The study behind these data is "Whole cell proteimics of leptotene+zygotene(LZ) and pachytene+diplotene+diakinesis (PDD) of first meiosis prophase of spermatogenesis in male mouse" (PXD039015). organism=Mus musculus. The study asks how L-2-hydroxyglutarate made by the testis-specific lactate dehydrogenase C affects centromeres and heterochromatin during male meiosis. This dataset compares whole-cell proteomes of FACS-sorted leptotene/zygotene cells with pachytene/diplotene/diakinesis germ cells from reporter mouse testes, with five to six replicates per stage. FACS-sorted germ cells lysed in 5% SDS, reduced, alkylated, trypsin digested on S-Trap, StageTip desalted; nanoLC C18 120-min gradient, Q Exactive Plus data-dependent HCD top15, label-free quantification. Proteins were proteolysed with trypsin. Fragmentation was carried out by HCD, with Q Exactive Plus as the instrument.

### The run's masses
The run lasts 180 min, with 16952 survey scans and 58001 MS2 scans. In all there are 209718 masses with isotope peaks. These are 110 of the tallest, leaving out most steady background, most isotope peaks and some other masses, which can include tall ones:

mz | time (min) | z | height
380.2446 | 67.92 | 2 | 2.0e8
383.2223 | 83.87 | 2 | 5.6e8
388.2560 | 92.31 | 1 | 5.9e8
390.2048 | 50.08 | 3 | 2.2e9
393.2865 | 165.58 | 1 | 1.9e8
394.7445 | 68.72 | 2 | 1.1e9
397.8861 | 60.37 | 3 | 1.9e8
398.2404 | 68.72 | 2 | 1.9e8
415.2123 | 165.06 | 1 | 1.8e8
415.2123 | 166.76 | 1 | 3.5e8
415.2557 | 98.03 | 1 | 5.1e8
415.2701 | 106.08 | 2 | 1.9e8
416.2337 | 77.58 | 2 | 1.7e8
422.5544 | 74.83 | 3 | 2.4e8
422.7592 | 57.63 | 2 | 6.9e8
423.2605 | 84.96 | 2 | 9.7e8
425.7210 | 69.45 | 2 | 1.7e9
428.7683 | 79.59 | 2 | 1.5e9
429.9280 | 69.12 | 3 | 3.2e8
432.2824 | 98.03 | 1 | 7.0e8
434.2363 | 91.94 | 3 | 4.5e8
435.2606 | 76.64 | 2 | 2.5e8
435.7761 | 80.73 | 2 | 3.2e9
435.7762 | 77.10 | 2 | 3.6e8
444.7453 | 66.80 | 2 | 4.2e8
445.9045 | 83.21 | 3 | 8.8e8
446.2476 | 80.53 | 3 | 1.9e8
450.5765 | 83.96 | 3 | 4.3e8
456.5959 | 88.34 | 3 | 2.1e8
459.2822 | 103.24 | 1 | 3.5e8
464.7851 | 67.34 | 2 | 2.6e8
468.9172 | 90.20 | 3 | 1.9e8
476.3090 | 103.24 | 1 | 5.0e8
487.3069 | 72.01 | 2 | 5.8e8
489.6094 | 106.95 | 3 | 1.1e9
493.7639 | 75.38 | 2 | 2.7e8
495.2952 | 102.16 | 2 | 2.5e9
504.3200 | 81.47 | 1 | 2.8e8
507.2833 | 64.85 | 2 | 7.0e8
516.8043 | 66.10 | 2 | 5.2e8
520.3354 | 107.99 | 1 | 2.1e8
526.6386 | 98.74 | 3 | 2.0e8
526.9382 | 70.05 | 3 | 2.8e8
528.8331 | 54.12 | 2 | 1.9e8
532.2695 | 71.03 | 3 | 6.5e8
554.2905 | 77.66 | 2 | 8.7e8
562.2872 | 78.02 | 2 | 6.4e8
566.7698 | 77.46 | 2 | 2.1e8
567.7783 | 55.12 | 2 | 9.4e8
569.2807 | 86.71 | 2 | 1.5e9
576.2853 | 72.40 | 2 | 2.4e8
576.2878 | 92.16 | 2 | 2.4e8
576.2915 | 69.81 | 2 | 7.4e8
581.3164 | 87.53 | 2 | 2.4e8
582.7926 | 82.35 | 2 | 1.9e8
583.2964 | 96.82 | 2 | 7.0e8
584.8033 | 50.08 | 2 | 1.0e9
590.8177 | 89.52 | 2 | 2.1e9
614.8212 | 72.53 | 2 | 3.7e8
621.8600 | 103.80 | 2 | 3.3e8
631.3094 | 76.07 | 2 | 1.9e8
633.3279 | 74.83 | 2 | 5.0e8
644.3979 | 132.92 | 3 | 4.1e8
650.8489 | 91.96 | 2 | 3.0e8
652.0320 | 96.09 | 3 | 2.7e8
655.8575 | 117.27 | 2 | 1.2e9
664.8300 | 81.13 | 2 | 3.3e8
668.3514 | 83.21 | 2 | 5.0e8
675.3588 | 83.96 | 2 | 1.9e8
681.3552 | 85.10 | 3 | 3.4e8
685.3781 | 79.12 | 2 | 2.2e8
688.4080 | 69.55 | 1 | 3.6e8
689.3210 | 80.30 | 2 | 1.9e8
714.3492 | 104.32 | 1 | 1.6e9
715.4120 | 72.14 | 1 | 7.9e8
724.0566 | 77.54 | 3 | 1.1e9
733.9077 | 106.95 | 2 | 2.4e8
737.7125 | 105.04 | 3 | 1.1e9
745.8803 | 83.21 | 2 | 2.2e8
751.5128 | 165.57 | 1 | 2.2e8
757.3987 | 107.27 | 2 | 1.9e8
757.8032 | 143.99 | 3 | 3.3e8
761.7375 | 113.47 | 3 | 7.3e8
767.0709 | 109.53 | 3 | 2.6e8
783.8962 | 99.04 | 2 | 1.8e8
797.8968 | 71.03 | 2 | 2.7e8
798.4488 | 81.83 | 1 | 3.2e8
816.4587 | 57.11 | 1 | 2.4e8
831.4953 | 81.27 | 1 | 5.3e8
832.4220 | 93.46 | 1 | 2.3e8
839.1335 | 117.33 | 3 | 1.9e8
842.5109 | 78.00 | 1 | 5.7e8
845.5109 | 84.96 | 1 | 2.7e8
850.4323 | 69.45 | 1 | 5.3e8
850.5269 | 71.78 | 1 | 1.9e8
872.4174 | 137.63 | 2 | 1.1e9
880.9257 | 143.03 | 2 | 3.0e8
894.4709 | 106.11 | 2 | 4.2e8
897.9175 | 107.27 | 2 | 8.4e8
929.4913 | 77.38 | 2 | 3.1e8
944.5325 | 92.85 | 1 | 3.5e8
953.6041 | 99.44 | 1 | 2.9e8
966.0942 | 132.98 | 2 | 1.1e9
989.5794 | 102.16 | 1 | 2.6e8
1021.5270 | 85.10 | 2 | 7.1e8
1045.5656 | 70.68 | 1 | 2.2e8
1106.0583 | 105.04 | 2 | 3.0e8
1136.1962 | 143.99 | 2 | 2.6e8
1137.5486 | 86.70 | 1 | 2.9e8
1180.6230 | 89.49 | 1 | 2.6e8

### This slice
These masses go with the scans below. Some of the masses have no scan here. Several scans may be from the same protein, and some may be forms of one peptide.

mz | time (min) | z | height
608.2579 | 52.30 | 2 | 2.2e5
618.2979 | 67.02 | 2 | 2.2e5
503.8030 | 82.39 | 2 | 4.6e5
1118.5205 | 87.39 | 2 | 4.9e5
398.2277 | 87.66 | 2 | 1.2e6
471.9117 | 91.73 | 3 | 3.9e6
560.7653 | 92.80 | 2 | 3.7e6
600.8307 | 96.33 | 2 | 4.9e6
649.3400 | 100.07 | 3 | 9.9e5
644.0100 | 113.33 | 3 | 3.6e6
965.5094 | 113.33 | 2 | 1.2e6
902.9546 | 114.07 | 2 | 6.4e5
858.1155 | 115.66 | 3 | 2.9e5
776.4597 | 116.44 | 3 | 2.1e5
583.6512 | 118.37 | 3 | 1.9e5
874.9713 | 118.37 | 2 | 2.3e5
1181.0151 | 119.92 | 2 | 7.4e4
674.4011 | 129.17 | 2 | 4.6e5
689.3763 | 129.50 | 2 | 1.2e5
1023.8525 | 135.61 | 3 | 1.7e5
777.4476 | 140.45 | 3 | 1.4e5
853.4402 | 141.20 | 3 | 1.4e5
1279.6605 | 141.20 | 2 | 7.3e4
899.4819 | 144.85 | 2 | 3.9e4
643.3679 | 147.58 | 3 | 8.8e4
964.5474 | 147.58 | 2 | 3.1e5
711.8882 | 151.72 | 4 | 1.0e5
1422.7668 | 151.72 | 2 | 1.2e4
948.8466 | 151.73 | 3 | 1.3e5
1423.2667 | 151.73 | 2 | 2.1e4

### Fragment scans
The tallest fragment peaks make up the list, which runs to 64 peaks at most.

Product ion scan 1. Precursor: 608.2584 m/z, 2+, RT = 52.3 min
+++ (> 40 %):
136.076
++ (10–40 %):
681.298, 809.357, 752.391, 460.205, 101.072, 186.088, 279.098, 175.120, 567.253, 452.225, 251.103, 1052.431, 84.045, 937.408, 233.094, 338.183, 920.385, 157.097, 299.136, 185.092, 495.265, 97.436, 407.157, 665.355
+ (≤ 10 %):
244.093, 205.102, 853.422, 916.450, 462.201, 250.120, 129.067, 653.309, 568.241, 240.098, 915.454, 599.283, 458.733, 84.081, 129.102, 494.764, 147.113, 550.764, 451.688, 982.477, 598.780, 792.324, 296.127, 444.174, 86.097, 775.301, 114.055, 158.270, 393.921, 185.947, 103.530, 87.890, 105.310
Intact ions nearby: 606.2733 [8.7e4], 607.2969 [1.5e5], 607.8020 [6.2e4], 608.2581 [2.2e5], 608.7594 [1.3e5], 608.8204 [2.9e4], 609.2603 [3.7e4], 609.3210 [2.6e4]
Best hit: YDQQNDNYR
Match confidence: 99%
Other possibilities: n/a
From: GTPase-activating Rap/Ran-GAP domain-like protein 3 (Garnl3, Q3V0G7)
Fragment annotation: 84.045 (imm(Q-NH3)), 101.072 (imm(Q)), 136.076 (imm(Y)), 175.120 (y1), 244.093 (DQ internal), 251.103 (a2), 279.098 (b2), 338.183 (y2), 407.157 (b3), 452.225 (y3), 460.205 (y7-H2O²⁺), 567.253 (y4), 681.298 (y5), 792.324 (y6-NH3), 809.357 (y6), 920.385 (y7-NH3), 937.408 (y7), 1052.431 (y8)

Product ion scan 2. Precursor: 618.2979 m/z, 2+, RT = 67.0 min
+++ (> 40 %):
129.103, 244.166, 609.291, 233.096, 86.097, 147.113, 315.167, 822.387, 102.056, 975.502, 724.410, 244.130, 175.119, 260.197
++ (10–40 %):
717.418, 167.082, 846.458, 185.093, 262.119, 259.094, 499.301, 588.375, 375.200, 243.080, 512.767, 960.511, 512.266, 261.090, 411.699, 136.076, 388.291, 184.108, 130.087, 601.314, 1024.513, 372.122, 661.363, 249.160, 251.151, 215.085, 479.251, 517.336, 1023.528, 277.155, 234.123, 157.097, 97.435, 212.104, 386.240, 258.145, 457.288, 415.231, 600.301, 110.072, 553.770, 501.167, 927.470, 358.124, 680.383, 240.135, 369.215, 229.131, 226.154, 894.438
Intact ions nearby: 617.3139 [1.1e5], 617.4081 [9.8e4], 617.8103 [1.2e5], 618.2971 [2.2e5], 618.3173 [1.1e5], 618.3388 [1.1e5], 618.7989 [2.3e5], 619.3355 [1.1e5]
Best hit: EMEEEAEKLK
Match confidence: 99%
Other possibilities: n/a
From: Polyadenylate-binding protein 2 (Pabpn1, Q8CCS6)
Fragment annotation: 86.097 (imm(L/I)), 102.056 (a1), 129.103 (y1-H2O), 130.087 (y1-NH3), 147.113 (y1), 233.096 (a2), 243.080 (b2-H2O), 260.197 (y2), 261.090 (b2), 372.122 (b3-H2O), 388.291 (y3), 479.251 (y8-H2O²⁺), 501.167 (b4-H2O), 517.336 (y4), 553.770 (y9²⁺), 588.375 (y5), 609.291 (parent-H2O²⁺), 717.418 (y6), 846.458 (y7), 975.502 (y8)

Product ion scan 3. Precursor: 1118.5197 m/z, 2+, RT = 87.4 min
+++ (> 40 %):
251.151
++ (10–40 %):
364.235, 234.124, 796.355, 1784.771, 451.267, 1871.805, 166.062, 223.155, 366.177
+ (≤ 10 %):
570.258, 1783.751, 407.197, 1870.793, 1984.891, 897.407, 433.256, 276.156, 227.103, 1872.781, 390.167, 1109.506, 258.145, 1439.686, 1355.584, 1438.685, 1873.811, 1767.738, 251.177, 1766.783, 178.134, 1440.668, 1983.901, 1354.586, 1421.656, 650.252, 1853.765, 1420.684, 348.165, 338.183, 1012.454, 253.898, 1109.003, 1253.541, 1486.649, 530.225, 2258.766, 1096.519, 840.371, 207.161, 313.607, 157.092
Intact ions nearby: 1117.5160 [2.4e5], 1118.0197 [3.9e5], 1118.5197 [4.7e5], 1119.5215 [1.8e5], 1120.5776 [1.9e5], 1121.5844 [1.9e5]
Best hit: no confident match

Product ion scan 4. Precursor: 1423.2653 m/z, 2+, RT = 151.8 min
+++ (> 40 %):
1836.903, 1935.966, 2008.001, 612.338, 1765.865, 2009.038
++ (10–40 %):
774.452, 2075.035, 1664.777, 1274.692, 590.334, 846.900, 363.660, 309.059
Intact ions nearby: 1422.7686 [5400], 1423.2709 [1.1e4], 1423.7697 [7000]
Best hit: IAAQDLLLAVATDFQNESAVALATAATR isolated at M+1
Match confidence: 90%
Other possibilities: n/a
From: Importin-9 (Ipo9, Q91YE6)
Fragment annotation: 590.334 (y6), 612.338 (b6), 774.452 (y8), 1274.692 (y13), 1765.865 (y17), 1836.903 (y18), 1935.966 (y19)

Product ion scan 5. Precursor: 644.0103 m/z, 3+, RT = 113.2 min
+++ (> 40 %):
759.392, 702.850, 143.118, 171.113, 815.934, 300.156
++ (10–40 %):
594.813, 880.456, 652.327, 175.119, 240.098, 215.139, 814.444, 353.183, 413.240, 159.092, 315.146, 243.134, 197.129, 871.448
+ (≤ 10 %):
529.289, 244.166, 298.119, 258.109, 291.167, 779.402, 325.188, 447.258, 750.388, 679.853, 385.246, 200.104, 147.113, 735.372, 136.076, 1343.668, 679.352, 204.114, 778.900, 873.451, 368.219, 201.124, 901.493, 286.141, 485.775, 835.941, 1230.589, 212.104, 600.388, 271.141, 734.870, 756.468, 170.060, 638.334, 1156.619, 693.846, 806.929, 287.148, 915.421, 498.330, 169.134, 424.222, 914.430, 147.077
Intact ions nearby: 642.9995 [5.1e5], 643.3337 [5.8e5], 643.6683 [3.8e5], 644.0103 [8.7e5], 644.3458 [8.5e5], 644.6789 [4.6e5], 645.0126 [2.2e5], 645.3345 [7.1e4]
Best hit: GLEILTDMSRPVQLSDR
Match confidence: 99%
Other possibilities: n/a
From: T-complex protein 1 subunit delta (Cct4, P80315)
Fragment annotation: 143.118 (a2), 169.134 (PV-CO internal), 171.113 (b2), 175.119 (y1), 197.129 (PV internal), 201.124 (LS internal), 215.139 (LT internal), 243.134 (LE internal), 300.156 (b3), 325.188 (PVQ internal), 385.246 (a4), 413.240 (b4), 485.775 (y8²⁺), 529.289 (y9²⁺), 594.813 (y10²⁺), 638.334 (parent-NH3³⁺), 652.327 (y11²⁺), 693.846 (y12-H2O²⁺), 702.850 (y12²⁺), 750.388 (y13-H2O²⁺), 759.392 (y13²⁺), 806.929 (y14-H2O²⁺), 814.444 (y7), 815.934 (y14²⁺), 871.448 (y15-H2O²⁺), 880.456 (y15²⁺)

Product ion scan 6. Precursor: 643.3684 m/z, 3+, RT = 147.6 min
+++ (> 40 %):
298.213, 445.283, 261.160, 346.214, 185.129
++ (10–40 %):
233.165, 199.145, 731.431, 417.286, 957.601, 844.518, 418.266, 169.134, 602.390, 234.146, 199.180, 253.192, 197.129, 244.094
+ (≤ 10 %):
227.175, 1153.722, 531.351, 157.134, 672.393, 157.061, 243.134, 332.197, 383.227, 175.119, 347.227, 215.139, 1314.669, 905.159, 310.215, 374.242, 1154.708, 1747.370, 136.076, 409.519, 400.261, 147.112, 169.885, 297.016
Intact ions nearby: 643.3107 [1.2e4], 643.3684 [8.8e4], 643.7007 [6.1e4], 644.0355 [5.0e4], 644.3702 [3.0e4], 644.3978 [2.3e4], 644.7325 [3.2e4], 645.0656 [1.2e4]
Best hit: SSSPTIAMPVLLEALALSK
Match confidence: 99%
Other possibilities: n/a
From: Anaphase-promoting complex subunit 5 (Anapc5, Q8BTZ4)
Fragment annotation: 147.112 (y1), 157.061 (b2-H2O), 234.146 (y2), 244.094 (b3-H2O), 298.213 (LAL internal), 310.215 (PVL internal), 347.227 (y3), 383.227 (PTIA internal), 400.261 (y4-H2O), 418.266 (y4), 531.351 (y5), 602.390 (y6), 731.431 (y7), 844.518 (y8), 957.601 (y9), 1153.722 (y11)

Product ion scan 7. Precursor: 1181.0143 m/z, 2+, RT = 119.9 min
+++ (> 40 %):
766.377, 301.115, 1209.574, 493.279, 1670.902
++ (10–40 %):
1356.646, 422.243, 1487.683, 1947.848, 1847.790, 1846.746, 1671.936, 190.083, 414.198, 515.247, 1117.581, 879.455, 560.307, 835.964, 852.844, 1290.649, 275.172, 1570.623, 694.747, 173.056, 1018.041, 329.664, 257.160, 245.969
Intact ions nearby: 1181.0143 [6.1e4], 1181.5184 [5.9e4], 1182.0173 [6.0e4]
Best hit: DGQLTDDEMFSNEIGSEAFQK
Match confidence: 99%
Other possibilities: n/a
From: GTPase-activating Rap/Ran-GAP domain-like protein 3 (Garnl3, Q3V0G7)
Fragment annotation: 173.056 (b2), 257.160 (y2-H2O), 275.172 (y2), 301.115 (b3), 414.198 (b4), 422.243 (y3), 493.279 (y4), 515.247 (b5), 766.377 (y7), 879.455 (y8), 1209.574 (y11), 1356.646 (y12), 1487.683 (y13), 1947.848 (y17)

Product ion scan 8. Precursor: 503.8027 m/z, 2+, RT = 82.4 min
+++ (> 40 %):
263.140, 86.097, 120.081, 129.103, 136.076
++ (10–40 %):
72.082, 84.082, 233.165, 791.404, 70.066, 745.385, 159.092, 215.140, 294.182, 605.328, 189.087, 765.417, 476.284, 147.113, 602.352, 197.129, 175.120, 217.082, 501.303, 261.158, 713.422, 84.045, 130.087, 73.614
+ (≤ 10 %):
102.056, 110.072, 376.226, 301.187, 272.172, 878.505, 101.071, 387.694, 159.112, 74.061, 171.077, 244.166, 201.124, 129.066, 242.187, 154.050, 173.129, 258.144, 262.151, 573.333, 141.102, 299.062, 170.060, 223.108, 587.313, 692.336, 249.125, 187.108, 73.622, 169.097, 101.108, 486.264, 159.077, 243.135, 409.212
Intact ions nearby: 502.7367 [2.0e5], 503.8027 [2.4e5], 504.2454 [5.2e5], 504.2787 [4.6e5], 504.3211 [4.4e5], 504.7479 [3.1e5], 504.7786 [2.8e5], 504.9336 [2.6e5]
Best hit: KGSILVDFK
Match confidence: 99%
Other possibilities: n/a
From: DNA helicase MCM8 (Mcm8, Q9CWV1)
Fragment annotation: 72.082 (imm(V)), 84.082 (imm(K-NH3)), 86.097 (imm(L/I)), 101.108 (a1), 120.081 (imm(F)), 129.103 (y1-H2O), 130.087 (y1-NH3), 147.113 (y1), 169.097 (b2-NH3), 258.144 (GSI internal), 294.182 (y2), 409.212 (y3), 713.422 (b7), 878.505 (y8)

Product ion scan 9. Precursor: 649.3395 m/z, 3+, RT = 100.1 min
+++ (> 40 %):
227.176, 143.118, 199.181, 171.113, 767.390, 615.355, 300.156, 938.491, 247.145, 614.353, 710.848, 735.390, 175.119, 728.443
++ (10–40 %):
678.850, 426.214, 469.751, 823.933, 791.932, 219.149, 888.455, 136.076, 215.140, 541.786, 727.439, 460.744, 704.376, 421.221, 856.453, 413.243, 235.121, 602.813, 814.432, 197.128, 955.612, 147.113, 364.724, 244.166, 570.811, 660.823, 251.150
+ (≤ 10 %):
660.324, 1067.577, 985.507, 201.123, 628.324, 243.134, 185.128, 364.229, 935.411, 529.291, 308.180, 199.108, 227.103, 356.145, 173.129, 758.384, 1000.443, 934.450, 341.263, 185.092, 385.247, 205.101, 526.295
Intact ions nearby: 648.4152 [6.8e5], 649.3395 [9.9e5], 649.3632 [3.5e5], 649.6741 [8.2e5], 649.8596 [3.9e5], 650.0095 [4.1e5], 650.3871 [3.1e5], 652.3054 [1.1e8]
Relative to scan 5, this peptide measures about 15.99 Da heavier. Recurring here: scan 5's b2, b3, b4, y1 and y9²⁺. Moved by the same mass, divided by the ion's charge: scan 5's y10²⁺ to 602.813, y11²⁺ to 660.324, y12²⁺ to 710.848, y13²⁺ to 767.390, y14²⁺ to 823.933.
Best hit: GLEILTDM(+15.99)SRPVQLSDR
Match confidence: 99%
Other possibilities: n/a
From: T-complex protein 1 subunit delta (Cct4, P80315)
Fragment annotation: 143.118 (a2), 171.113 (b2), 175.119 (y1), 300.156 (b3), 385.247 (a4), 413.243 (b4), 529.291 (y9²⁺), 570.811 (y10-CH4SO²⁺), 602.813 (y10²⁺), 628.324 (y11-CH4SO²⁺), 660.324 (y11²⁺), 660.823 (y11²⁺+i), 678.850 (y12-CH4SO²⁺), 710.848 (y12²⁺), 735.390 (y13-CH4SO²⁺), 758.384 (y13-H2O²⁺), 767.390 (y13²⁺), 791.932 (y14-CH4SO²⁺), 823.933 (y14²⁺), 856.453 (y15-CH4SO²⁺), 888.455 (y15²⁺)

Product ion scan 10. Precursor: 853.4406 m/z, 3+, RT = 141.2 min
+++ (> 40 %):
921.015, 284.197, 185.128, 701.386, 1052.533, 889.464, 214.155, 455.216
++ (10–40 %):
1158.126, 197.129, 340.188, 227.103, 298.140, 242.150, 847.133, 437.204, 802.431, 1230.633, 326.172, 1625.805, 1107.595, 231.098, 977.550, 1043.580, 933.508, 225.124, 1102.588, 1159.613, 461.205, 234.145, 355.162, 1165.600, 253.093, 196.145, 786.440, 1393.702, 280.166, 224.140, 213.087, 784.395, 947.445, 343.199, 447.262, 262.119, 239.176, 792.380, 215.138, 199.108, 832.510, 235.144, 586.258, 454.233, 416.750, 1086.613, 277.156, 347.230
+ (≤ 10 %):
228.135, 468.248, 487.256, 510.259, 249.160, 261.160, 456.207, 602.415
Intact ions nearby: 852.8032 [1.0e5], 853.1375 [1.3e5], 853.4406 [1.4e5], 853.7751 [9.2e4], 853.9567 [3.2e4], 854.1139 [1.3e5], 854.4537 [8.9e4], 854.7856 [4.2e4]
Best hit: ALVYPEIFPAEYLYSTPEQLSK
Match confidence: 99%
Other possibilities: n/a
From: tRNA-queuosine alpha-mannosyltransferase (Gtdc1, Q8BW56)
Fragment annotation: 185.128 (b2), 234.145 (y2), 284.197 (b3), 298.140 (PAE internal), 340.188 (PEI internal), 347.230 (y3), 355.162 (PEQ internal), 447.262 (b4), 456.207 (TPEQ internal), 461.205 (PAEY internal), 468.248 (PEQL internal), 487.256 (PEIF internal), 701.386 (y6), 786.440 (b7), 802.431 (y7), 889.464 (y8), 933.508 (b8), 1052.533 (y9), 1165.600 (y10), 1230.633 (b11), 1393.702 (b12), 1625.805 (y14)

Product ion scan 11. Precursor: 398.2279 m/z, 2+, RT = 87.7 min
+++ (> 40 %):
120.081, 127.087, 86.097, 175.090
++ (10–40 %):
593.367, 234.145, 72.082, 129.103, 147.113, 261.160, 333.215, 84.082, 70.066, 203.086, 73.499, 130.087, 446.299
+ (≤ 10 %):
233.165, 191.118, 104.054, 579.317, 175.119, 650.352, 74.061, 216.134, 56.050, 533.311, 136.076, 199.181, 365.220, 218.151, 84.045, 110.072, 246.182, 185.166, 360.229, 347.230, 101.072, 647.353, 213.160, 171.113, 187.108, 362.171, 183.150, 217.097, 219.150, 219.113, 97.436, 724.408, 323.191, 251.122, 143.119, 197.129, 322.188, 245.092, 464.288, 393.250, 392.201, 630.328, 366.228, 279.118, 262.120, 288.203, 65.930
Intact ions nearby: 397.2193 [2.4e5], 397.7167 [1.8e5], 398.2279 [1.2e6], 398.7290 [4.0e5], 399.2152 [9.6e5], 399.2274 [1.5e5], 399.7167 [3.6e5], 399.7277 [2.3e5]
Best hit: AMFLVSK
Match confidence: 99%
Other possibilities: n/a
From: Anaphase-promoting complex subunit 5 (Anapc5, Q8BTZ4)
Fragment annotation: 72.082 (imm(V)), 84.082 (imm(K-NH3)), 86.097 (imm(L/I)), 104.054 (imm(M)), 120.081 (imm(F)), 129.103 (y1-H2O), 130.087 (y1-NH3), 147.113 (y1), 175.090 (a2), 185.166 (LV-CO internal), 187.108 (VS internal), 203.086 (b2), 213.160 (LV internal), 216.134 (y2-H2O), 233.165 (FL-CO internal), 234.145 (y2), 251.122 (MF-CO internal), 261.160 (FL internal), 279.118 (MF internal), 333.215 (y3), 360.229 (FLV internal), 392.201 (MFL internal), 446.299 (y4), 593.367 (y5), 724.408 (y6)
Probable second peptide in the scan: FADVFAK [z=2] - 218.151 (y2), 219.113 (b2), 365.220 (y3), 464.288 (y4), 579.317 (y5), 650.352 (y6)

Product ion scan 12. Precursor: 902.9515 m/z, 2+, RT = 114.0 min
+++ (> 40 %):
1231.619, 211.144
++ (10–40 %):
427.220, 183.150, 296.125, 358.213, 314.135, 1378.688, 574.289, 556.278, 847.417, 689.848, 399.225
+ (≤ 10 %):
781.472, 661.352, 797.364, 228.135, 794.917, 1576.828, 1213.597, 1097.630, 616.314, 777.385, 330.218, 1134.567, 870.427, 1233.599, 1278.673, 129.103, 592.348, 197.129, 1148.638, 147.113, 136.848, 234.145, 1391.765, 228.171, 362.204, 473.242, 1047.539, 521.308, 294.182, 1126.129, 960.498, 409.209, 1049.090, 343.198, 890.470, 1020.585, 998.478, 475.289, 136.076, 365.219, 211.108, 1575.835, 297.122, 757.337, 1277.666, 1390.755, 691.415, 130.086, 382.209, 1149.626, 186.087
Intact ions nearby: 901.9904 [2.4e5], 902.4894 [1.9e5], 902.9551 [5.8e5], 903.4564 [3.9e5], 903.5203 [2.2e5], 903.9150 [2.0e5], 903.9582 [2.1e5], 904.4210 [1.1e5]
Best hit: DTPLFPSSLGEGEIQSK
Match confidence: 99%
Other possibilities: n/a
From: GTPase-activating Rap/Ran-GAP domain-like protein 3 (Garnl3, Q3V0G7)
Fragment annotation: 129.103 (y1-H2O), 130.086 (y1-NH3), 147.113 (y1), 183.150 (PL-CO internal), 211.144 (PL internal), 234.145 (y2), 296.125 (b3-H2O), 314.135 (b3), 358.213 (PLF internal), 362.204 (y3), 399.225 (a4), 409.209 (b4-H2O), 427.220 (b4), 475.289 (y4), 556.278 (b5-H2O), 574.289 (b5), 616.314 (y12²⁺), 661.352 (y6), 689.848 (y13²⁺), 794.917 (y15²⁺), 847.417 (y8), 960.498 (y9), 1047.539 (y10), 1134.567 (y11), 1231.619 (y12), 1378.688 (y13)
Probable second peptide in the scan: VQGGALEESQLVAGVAFK [z=2] - 228.135 (b2), 294.182 (y2), 365.219 (y3), 521.308 (y5), 592.348 (y6), 691.415 (y7), 1148.638 (y11), 1390.755 (y13), 1575.835 (y16)

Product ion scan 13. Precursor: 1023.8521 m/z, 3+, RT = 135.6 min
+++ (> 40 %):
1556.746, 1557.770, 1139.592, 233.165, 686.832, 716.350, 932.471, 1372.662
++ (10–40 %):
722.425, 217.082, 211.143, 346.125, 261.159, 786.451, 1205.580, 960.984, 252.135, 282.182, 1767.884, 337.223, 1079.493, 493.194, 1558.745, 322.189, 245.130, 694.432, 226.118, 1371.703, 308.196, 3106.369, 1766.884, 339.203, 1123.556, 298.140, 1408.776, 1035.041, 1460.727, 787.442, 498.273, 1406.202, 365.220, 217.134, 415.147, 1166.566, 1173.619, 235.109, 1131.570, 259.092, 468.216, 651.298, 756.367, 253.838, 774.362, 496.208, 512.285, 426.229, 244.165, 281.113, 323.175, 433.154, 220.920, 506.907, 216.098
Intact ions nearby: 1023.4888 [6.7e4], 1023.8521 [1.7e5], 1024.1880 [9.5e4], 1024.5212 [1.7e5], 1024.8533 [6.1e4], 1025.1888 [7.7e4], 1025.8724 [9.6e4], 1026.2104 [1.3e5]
Best hit: IFSEESVPLFGPPLPSPPVFTDHQEFR
Match confidence: 90%
Other possibilities: n/a
From: GTPase-activating Rap/Ran-GAP domain-like protein 3 (Garnl3, Q3V0G7)
Fragment annotation: 226.118 (y3²⁺), 233.165 (a2), 252.135 (GPP internal), 261.159 (b2), 308.196 (PPL internal), 322.189 (y2), 346.125 (SEE internal), 365.220 (GPPL internal), 433.154 (SEES internal), 493.194 (FSEE internal), 512.285 (PLFGP internal), 686.832 (y11²⁺), 716.350 (y5), 774.362 (b7-H2O), 932.471 (y16²⁺), 960.984 (y17²⁺), 1079.493 (y8), 1131.570 (b10-H2O), 1139.592 (y20²⁺), 1372.662 (y11), 1556.746 (y13), 1766.884 (y15), 1767.884 (y15+i)

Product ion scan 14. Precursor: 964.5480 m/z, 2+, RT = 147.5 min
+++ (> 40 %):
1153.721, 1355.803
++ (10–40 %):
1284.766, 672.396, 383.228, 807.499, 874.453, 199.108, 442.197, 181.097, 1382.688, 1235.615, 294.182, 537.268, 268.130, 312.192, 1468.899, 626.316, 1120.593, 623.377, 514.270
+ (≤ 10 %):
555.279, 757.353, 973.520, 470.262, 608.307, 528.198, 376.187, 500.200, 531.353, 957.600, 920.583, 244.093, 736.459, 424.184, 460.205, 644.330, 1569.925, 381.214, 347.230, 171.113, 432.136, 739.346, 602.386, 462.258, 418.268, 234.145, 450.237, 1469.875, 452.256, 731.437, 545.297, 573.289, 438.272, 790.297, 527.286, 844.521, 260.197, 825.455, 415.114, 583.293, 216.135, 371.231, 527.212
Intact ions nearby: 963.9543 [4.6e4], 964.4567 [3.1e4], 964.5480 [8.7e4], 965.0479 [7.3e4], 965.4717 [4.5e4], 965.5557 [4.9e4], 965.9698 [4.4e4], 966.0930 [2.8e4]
Same neutral mass as scan 6, at another charge and at about the same time. Shared peaks include scan 6's y3, y4, y5, y6, y7, y8, y9 and y11.
Best hit: SSSPTIAMPVLLEALALSK
Match confidence: 99%
Other possibilities: n/a
From: Anaphase-promoting complex subunit 5 (Anapc5, Q8BTZ4)
Fragment annotation: 171.113 (PT-CO internal), 181.097 (PT-H2O internal), 199.108 (PT internal), 216.135 (y2-H2O), 234.145 (y2), 244.093 (b3-H2O), 294.182 (PTI-H2O internal), 312.192 (PTI internal), 347.230 (y3), 383.228 (PTIA internal), 418.268 (y4), 442.197 (b5-H2O), 460.205 (b5), 514.270 (PTIAM internal), 531.353 (y5), 545.297 (a6), 555.279 (b6-H2O), 573.289 (b6), 602.386 (y6), 623.377 (PVLLEA internal), 626.316 (b7-H2O), 644.330 (b7), 731.437 (y7), 757.353 (b8-H2O), 844.521 (y8), 957.600 (y9), 1153.721 (y11), 1284.766 (y12), 1355.803 (y13), 1468.899 (y14), 1569.925 (y15)

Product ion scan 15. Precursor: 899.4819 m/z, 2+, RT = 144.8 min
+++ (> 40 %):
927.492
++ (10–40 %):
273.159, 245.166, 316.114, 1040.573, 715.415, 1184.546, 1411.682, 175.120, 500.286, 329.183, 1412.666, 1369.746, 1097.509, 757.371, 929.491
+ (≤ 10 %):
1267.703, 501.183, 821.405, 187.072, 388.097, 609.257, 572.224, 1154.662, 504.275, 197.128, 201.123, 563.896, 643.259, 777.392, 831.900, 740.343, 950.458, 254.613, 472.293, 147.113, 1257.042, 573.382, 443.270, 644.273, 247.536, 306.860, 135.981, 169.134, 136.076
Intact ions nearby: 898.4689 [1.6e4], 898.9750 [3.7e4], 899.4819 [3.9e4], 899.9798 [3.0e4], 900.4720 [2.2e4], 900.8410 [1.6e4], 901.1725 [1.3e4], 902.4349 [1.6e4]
Best hit: ADEITNLIPDIENALR isolated at M+1
Match confidence: 90%
Other possibilities: n/a
From: DNA helicase MCM8 (Mcm8, Q9CWV1)
Fragment annotation: 175.120 (y1), 187.072 (b2), 316.114 (b3), 329.183 (ITN internal), 715.415 (y6), 740.343 (b7-NH3), 757.371 (b7), 927.492 (y8), 1040.573 (y9), 1267.703 (y11)

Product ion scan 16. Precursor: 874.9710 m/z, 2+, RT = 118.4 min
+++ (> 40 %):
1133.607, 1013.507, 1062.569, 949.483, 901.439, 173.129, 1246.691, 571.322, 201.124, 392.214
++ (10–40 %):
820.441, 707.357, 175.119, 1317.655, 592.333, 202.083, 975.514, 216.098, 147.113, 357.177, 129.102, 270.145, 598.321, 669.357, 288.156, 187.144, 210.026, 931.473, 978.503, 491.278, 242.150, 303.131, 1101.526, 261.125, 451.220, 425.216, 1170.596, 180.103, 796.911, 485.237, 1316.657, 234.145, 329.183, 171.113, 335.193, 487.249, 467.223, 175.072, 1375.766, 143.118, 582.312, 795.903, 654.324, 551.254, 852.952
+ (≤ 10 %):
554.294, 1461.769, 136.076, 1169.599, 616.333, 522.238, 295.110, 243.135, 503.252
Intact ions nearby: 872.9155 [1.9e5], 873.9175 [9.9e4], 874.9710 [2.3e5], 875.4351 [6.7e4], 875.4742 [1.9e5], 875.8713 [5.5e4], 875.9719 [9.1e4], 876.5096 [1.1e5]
Best hit: SLSSQLALELDTVGTSK
Match confidence: 99%
Other possibilities: n/a
From: Protein SON (Son, Q9QX47)
Fragment annotation: 129.102 (y1-H2O), 147.113 (y1), 173.129 (a2), 175.072 (SS internal), 201.124 (b2), 216.098 (SQ internal), 234.145 (y2), 242.150 (QL internal), 243.135 (LE internal), 270.145 (b3-H2O), 288.156 (b3), 303.131 (SSQ internal), 329.183 (SQL internal), 335.193 (y3), 357.177 (b4-H2O), 392.214 (y4), 485.237 (b5-H2O), 491.278 (y5), 503.252 (b5), 592.333 (y6), 598.321 (b6-H2O), 616.333 (b6), 669.357 (b7-H2O), 707.357 (y7), 820.441 (y8), 931.473 (y9-H2O), 949.483 (y9), 1062.569 (y10), 1133.607 (y11), 1246.691 (y12), 1461.769 (y14)

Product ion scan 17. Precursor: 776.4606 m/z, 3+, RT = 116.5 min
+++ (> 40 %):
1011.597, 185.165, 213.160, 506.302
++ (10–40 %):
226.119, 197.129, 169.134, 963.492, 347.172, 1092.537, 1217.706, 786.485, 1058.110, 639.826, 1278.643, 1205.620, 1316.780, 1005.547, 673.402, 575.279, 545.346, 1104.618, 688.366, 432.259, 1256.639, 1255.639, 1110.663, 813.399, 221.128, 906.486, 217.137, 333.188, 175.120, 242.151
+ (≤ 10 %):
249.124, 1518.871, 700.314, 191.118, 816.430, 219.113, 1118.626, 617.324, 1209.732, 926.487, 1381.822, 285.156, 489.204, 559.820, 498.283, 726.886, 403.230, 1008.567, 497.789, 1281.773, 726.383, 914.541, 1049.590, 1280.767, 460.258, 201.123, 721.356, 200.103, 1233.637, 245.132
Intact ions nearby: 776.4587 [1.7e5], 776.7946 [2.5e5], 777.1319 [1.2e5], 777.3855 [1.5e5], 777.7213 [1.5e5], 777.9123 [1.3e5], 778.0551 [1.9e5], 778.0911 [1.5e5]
Best hit: LVVNGNLVHTAVVPQLQLVASR
Match confidence: 99%
Other possibilities: n/a
From: GTPase-activating Rap/Ran-GAP domain-like protein 3 (Garnl3, Q3V0G7)
Fragment annotation: 169.134 (VP-CO internal), 175.120 (y1), 185.165 (a2), 197.129 (VP internal), 213.160 (b2), 226.119 (PQ internal), 242.151 (QL internal), 285.156 (GNL internal), 333.188 (y3), 432.259 (y4), 497.789 (y9-NH3²⁺), 506.302 (y9²⁺), 545.346 (y5), 559.820 (b11²⁺), 673.402 (y6), 786.485 (y7), 914.541 (y8), 1008.567 (y19²⁺), 1011.597 (y9), 1049.590 (y20-NH3²⁺), 1058.110 (y20²⁺), 1110.663 (y10), 1118.626 (b11), 1209.732 (y11), 1217.706 (b12), 1280.767 (y12), 1281.773 (y12+i), 1316.780 (b13), 1381.822 (y13), 1518.871 (y14)

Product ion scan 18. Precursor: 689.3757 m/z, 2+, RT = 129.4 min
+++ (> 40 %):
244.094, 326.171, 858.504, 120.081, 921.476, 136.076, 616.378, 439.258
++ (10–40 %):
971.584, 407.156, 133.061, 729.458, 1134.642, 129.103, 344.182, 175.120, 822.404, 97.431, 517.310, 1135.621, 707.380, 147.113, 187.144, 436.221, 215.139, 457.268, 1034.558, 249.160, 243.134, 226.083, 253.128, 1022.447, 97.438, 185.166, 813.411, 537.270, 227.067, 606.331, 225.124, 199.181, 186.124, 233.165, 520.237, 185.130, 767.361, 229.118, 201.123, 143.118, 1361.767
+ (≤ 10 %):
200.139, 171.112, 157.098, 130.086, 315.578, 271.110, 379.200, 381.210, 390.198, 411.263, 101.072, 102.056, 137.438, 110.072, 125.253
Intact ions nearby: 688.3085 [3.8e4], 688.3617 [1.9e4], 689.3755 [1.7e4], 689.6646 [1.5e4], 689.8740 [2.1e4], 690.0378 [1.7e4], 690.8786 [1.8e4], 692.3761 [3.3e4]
Best hit: DQYLELVSAALR
Match confidence: 99%
Other possibilities: n/a
From: Nitric oxide-associated protein 1 (Noa1, Q9JJG9)
Fragment annotation: 101.072 (imm(Q)), 102.056 (imm(E)), 136.076 (imm(Y)), 175.120 (y1), 226.083 (b2-H2O), 227.067 (b2-NH3), 244.094 (b2), 407.156 (b3), 517.310 (y5), 520.237 (b4), 616.378 (y6), 729.458 (y7), 858.504 (y8), 971.584 (y9), 1134.642 (y10)

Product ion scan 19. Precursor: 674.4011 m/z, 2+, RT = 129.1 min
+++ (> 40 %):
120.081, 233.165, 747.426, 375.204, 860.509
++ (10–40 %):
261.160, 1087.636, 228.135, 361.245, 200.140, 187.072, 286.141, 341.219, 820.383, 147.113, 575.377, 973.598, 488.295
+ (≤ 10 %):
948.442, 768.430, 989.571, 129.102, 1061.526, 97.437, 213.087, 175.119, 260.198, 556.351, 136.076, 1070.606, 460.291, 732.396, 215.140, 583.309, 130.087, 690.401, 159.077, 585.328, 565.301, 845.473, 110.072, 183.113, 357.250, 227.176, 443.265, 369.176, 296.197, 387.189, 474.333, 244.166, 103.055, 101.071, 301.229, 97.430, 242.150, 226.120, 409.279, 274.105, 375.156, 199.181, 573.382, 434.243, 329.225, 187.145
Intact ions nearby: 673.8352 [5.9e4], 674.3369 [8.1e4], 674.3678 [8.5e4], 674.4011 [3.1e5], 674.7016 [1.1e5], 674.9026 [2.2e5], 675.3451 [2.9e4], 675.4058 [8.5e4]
Best hit: FLNLLGDTITLK
Match confidence: 99%
Other possibilities: n/a
From: GTPase-activating Rap/Ran-GAP domain-like protein 3 (Garnl3, Q3V0G7)
Fragment annotation: 120.081 (imm(F)), 129.102 (y1-H2O), 130.087 (y1-NH3), 147.113 (y1), 187.145 (TI-CO internal), 199.181 (LL-CO internal), 200.140 (LN-CO internal), 215.140 (TI internal), 227.176 (LL internal), 228.135 (LN internal), 233.165 (a2), 260.198 (y2), 261.160 (b2), 274.105 (GDT internal), 341.219 (LNL internal), 361.245 (y3), 375.204 (b3), 387.189 (LGDT internal), 474.333 (y4), 575.377 (y5), 690.401 (y6), 747.426 (y7), 860.509 (y8), 973.598 (y9), 1087.636 (y10)
Probable second peptide in the scan: DAVLQGMFYFR [z=2] - 175.119 (y1), 187.072 (b2), 286.141 (b3), 820.383 (y6), 948.442 (y7), 1061.526 (y8)

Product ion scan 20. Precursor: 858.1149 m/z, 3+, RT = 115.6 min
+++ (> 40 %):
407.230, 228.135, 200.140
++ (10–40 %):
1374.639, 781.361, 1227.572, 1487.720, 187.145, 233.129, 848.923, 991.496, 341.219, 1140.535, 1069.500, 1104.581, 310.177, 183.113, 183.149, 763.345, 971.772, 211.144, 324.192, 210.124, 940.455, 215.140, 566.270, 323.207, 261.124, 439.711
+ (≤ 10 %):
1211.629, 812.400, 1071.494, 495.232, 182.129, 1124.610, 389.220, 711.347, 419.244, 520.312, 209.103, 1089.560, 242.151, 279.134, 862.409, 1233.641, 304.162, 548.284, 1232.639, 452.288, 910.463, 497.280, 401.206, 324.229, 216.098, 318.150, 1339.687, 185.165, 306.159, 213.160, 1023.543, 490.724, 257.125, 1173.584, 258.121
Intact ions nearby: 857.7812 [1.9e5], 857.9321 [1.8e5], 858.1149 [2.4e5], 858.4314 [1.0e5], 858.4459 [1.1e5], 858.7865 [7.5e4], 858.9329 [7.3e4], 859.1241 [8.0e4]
Best hit: HASAQASQPLLQQSTLDQFIPYK isolated at M+1
Match confidence: 99%
Other possibilities: n/a
From: DNA helicase MCM8 (Mcm8, Q9CWV1)
Fragment annotation: 209.103 (b2), 310.177 (y2), 318.150 (b7-H2O²⁺), 324.229 (PLL internal), 389.220 (y3-H2O), 407.230 (y3), 439.711 (b9²⁺), 452.288 (QPLL internal), 495.232 (b5), 520.312 (y4), 566.270 (b6), 763.345 (b8-H2O), 781.361 (b8), 910.463 (y7), 991.496 (b10), 1023.543 (y8), 1104.581 (b11), 1124.610 (y9), 1211.629 (y10), 1232.639 (b12), 1233.641 (b12+i), 1339.687 (y11)

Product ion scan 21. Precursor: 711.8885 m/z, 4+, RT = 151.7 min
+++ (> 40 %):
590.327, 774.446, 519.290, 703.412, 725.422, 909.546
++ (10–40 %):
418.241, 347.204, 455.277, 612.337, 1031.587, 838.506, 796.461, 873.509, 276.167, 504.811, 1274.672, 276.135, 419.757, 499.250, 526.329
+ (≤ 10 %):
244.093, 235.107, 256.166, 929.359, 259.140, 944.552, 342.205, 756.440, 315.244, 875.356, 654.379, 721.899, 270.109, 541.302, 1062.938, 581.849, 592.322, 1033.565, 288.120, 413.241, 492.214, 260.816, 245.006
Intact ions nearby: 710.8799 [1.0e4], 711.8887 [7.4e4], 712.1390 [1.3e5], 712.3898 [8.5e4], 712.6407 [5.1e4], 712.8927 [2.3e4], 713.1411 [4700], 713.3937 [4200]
Best hit: IAAQDLLLAVATDFQNESAVALATAATR
Match confidence: 99%
Other possibilities: n/a
From: Importin-9 (Ipo9, Q91YE6)
Fragment annotation: 244.093 (QD internal), 256.166 (b3), 259.140 (y2-NH3), 270.109 (ATD-H2O internal), 276.135 (FQ internal), 276.167 (y2), 288.120 (ATD internal), 342.205 (DLL internal), 347.204 (y3), 418.241 (y4), 499.250 (b5), 519.290 (y5), 590.327 (y6), 612.337 (b6), 703.412 (y7), 725.422 (b7), 756.440 (y8-H2O), 774.446 (y8), 838.506 (b8), 873.509 (y9), 909.546 (b9), 944.552 (y10), 1031.587 (y11), 1274.672 (y13)

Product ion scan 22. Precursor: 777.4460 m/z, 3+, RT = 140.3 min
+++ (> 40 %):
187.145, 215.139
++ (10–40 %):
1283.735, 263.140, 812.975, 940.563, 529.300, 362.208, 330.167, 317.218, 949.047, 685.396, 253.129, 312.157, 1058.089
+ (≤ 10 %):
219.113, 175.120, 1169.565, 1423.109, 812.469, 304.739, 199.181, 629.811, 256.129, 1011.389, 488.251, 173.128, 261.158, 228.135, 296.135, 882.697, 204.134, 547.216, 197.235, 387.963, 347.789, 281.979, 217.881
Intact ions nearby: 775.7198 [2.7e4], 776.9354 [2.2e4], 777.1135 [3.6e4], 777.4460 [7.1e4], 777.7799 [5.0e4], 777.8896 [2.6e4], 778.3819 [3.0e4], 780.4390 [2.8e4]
Best hit: TLFASSVLNLTELAALRPDLGK isolated at M+1
Match confidence: 90%
Other possibilities: n/a
From: tRNA-queuosine alpha-mannosyltransferase (Gtdc1, Q8BW56)
Fragment annotation: 187.145 (a2), 204.134 (y2), 215.139 (b2), 219.113 (FA internal), 228.135 (LN internal), 261.158 (LF internal), 317.218 (y3), 362.208 (b3), 529.300 (y5), 685.396 (y6), 812.469 (y15²⁺), 812.975 (y15²⁺+i), 940.563 (y9), 949.047 (y18²⁺), 1058.089 (y20²⁺), 1283.735 (y12)

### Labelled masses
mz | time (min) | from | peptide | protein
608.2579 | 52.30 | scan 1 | YDQQNDNYR | Garnl3
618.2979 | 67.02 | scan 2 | EMEEEAEKLK | Pabpn1
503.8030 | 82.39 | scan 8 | KGSILVDFK | Mcm8
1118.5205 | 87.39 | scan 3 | not assigned | -
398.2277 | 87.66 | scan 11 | AMFLVSK | Anapc5
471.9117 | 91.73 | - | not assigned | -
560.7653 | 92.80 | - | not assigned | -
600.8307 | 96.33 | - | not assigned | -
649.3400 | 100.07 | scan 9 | GLEILTDM(+15.99)SRPVQLSDR | Cct4
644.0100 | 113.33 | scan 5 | GLEILTDMSRPVQLSDR | Cct4
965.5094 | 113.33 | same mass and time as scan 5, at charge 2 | GLEILTDMSRPVQLSDR | Cct4
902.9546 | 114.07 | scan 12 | DTPLFPSSLGEGEIQSK | Garnl3
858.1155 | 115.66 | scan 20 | HASAQASQPLLQQSTLDQFIPYK isolated at M+1 | Mcm8
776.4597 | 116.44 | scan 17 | LVVNGNLVHTAVVPQLQLVASR | Garnl3
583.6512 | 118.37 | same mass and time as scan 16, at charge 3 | SLSSQLALELDTVGTSK | Son
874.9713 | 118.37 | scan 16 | SLSSQLALELDTVGTSK | Son
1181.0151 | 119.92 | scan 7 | DGQLTDDEMFSNEIGSEAFQK | Garnl3
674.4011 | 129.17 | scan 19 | FLNLLGDTITLK | Garnl3
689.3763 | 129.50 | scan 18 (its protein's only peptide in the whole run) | DQYLELVSAALR | Noa1 (rests on one peptide)
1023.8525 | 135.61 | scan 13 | IFSEESVPLFGPPLPSPPVFTDHQEFR | Garnl3
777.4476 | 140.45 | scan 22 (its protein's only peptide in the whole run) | TLFASSVLNLTELAALRPDLGK isolated at M+1 | Gtdc1 (rests on one peptide)
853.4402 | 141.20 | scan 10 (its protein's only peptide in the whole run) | ALVYPEIFPAEYLYSTPEQLSK | Gtdc1 (rests on one peptide)
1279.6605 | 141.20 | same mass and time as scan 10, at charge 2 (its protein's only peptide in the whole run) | ALVYPEIFPAEYLYSTPEQLSK | Gtdc1 (rests on one peptide)
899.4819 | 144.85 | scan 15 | ADEITNLIPDIENALR isolated at M+1 | Mcm8
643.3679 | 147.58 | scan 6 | SSSPTIAMPVLLEALALSK | Anapc5
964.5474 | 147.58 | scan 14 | SSSPTIAMPVLLEALALSK | Anapc5
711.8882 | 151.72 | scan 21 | IAAQDLLLAVATDFQNESAVALATAATR | Ipo9
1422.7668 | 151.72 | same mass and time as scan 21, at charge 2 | IAAQDLLLAVATDFQNESAVALATAATR | Ipo9
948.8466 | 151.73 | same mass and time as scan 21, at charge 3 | IAAQDLLLAVATDFQNESAVALATAATR | Ipo9
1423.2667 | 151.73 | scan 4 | IAAQDLLLAVATDFQNESAVALATAATR isolated at M+1 | Ipo9

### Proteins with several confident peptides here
- Scans 1, 7, 12, 13, 17 and 19: 6 peptides of GTPase-activating Rap/Ran-GAP domain-like protein 3 (Garnl3, Q3V0G7). These scans cover residues 235-267, 358-366, 369-395, 799-820 and 856-872 of its 1038 residues.
- Scans 6, 11 and 14: 2 peptides of Anaphase-promoting complex subunit 5 (Anapc5, Q8BTZ4). These scans cover residues 579-597 and 648-654 of its 740 residues.
- Scans 8, 15 and 20: 3 peptides of DNA helicase MCM8 (Mcm8, Q9CWV1). These scans cover residues 47-69, 111-119 and 124-139 of its 833 residues.
- Scans 10 and 22: 2 peptides of tRNA-queuosine alpha-mannosyltransferase (Gtdc1, Q8BW56). These scans cover residues 61-82 and 379-400 of its 445 residues.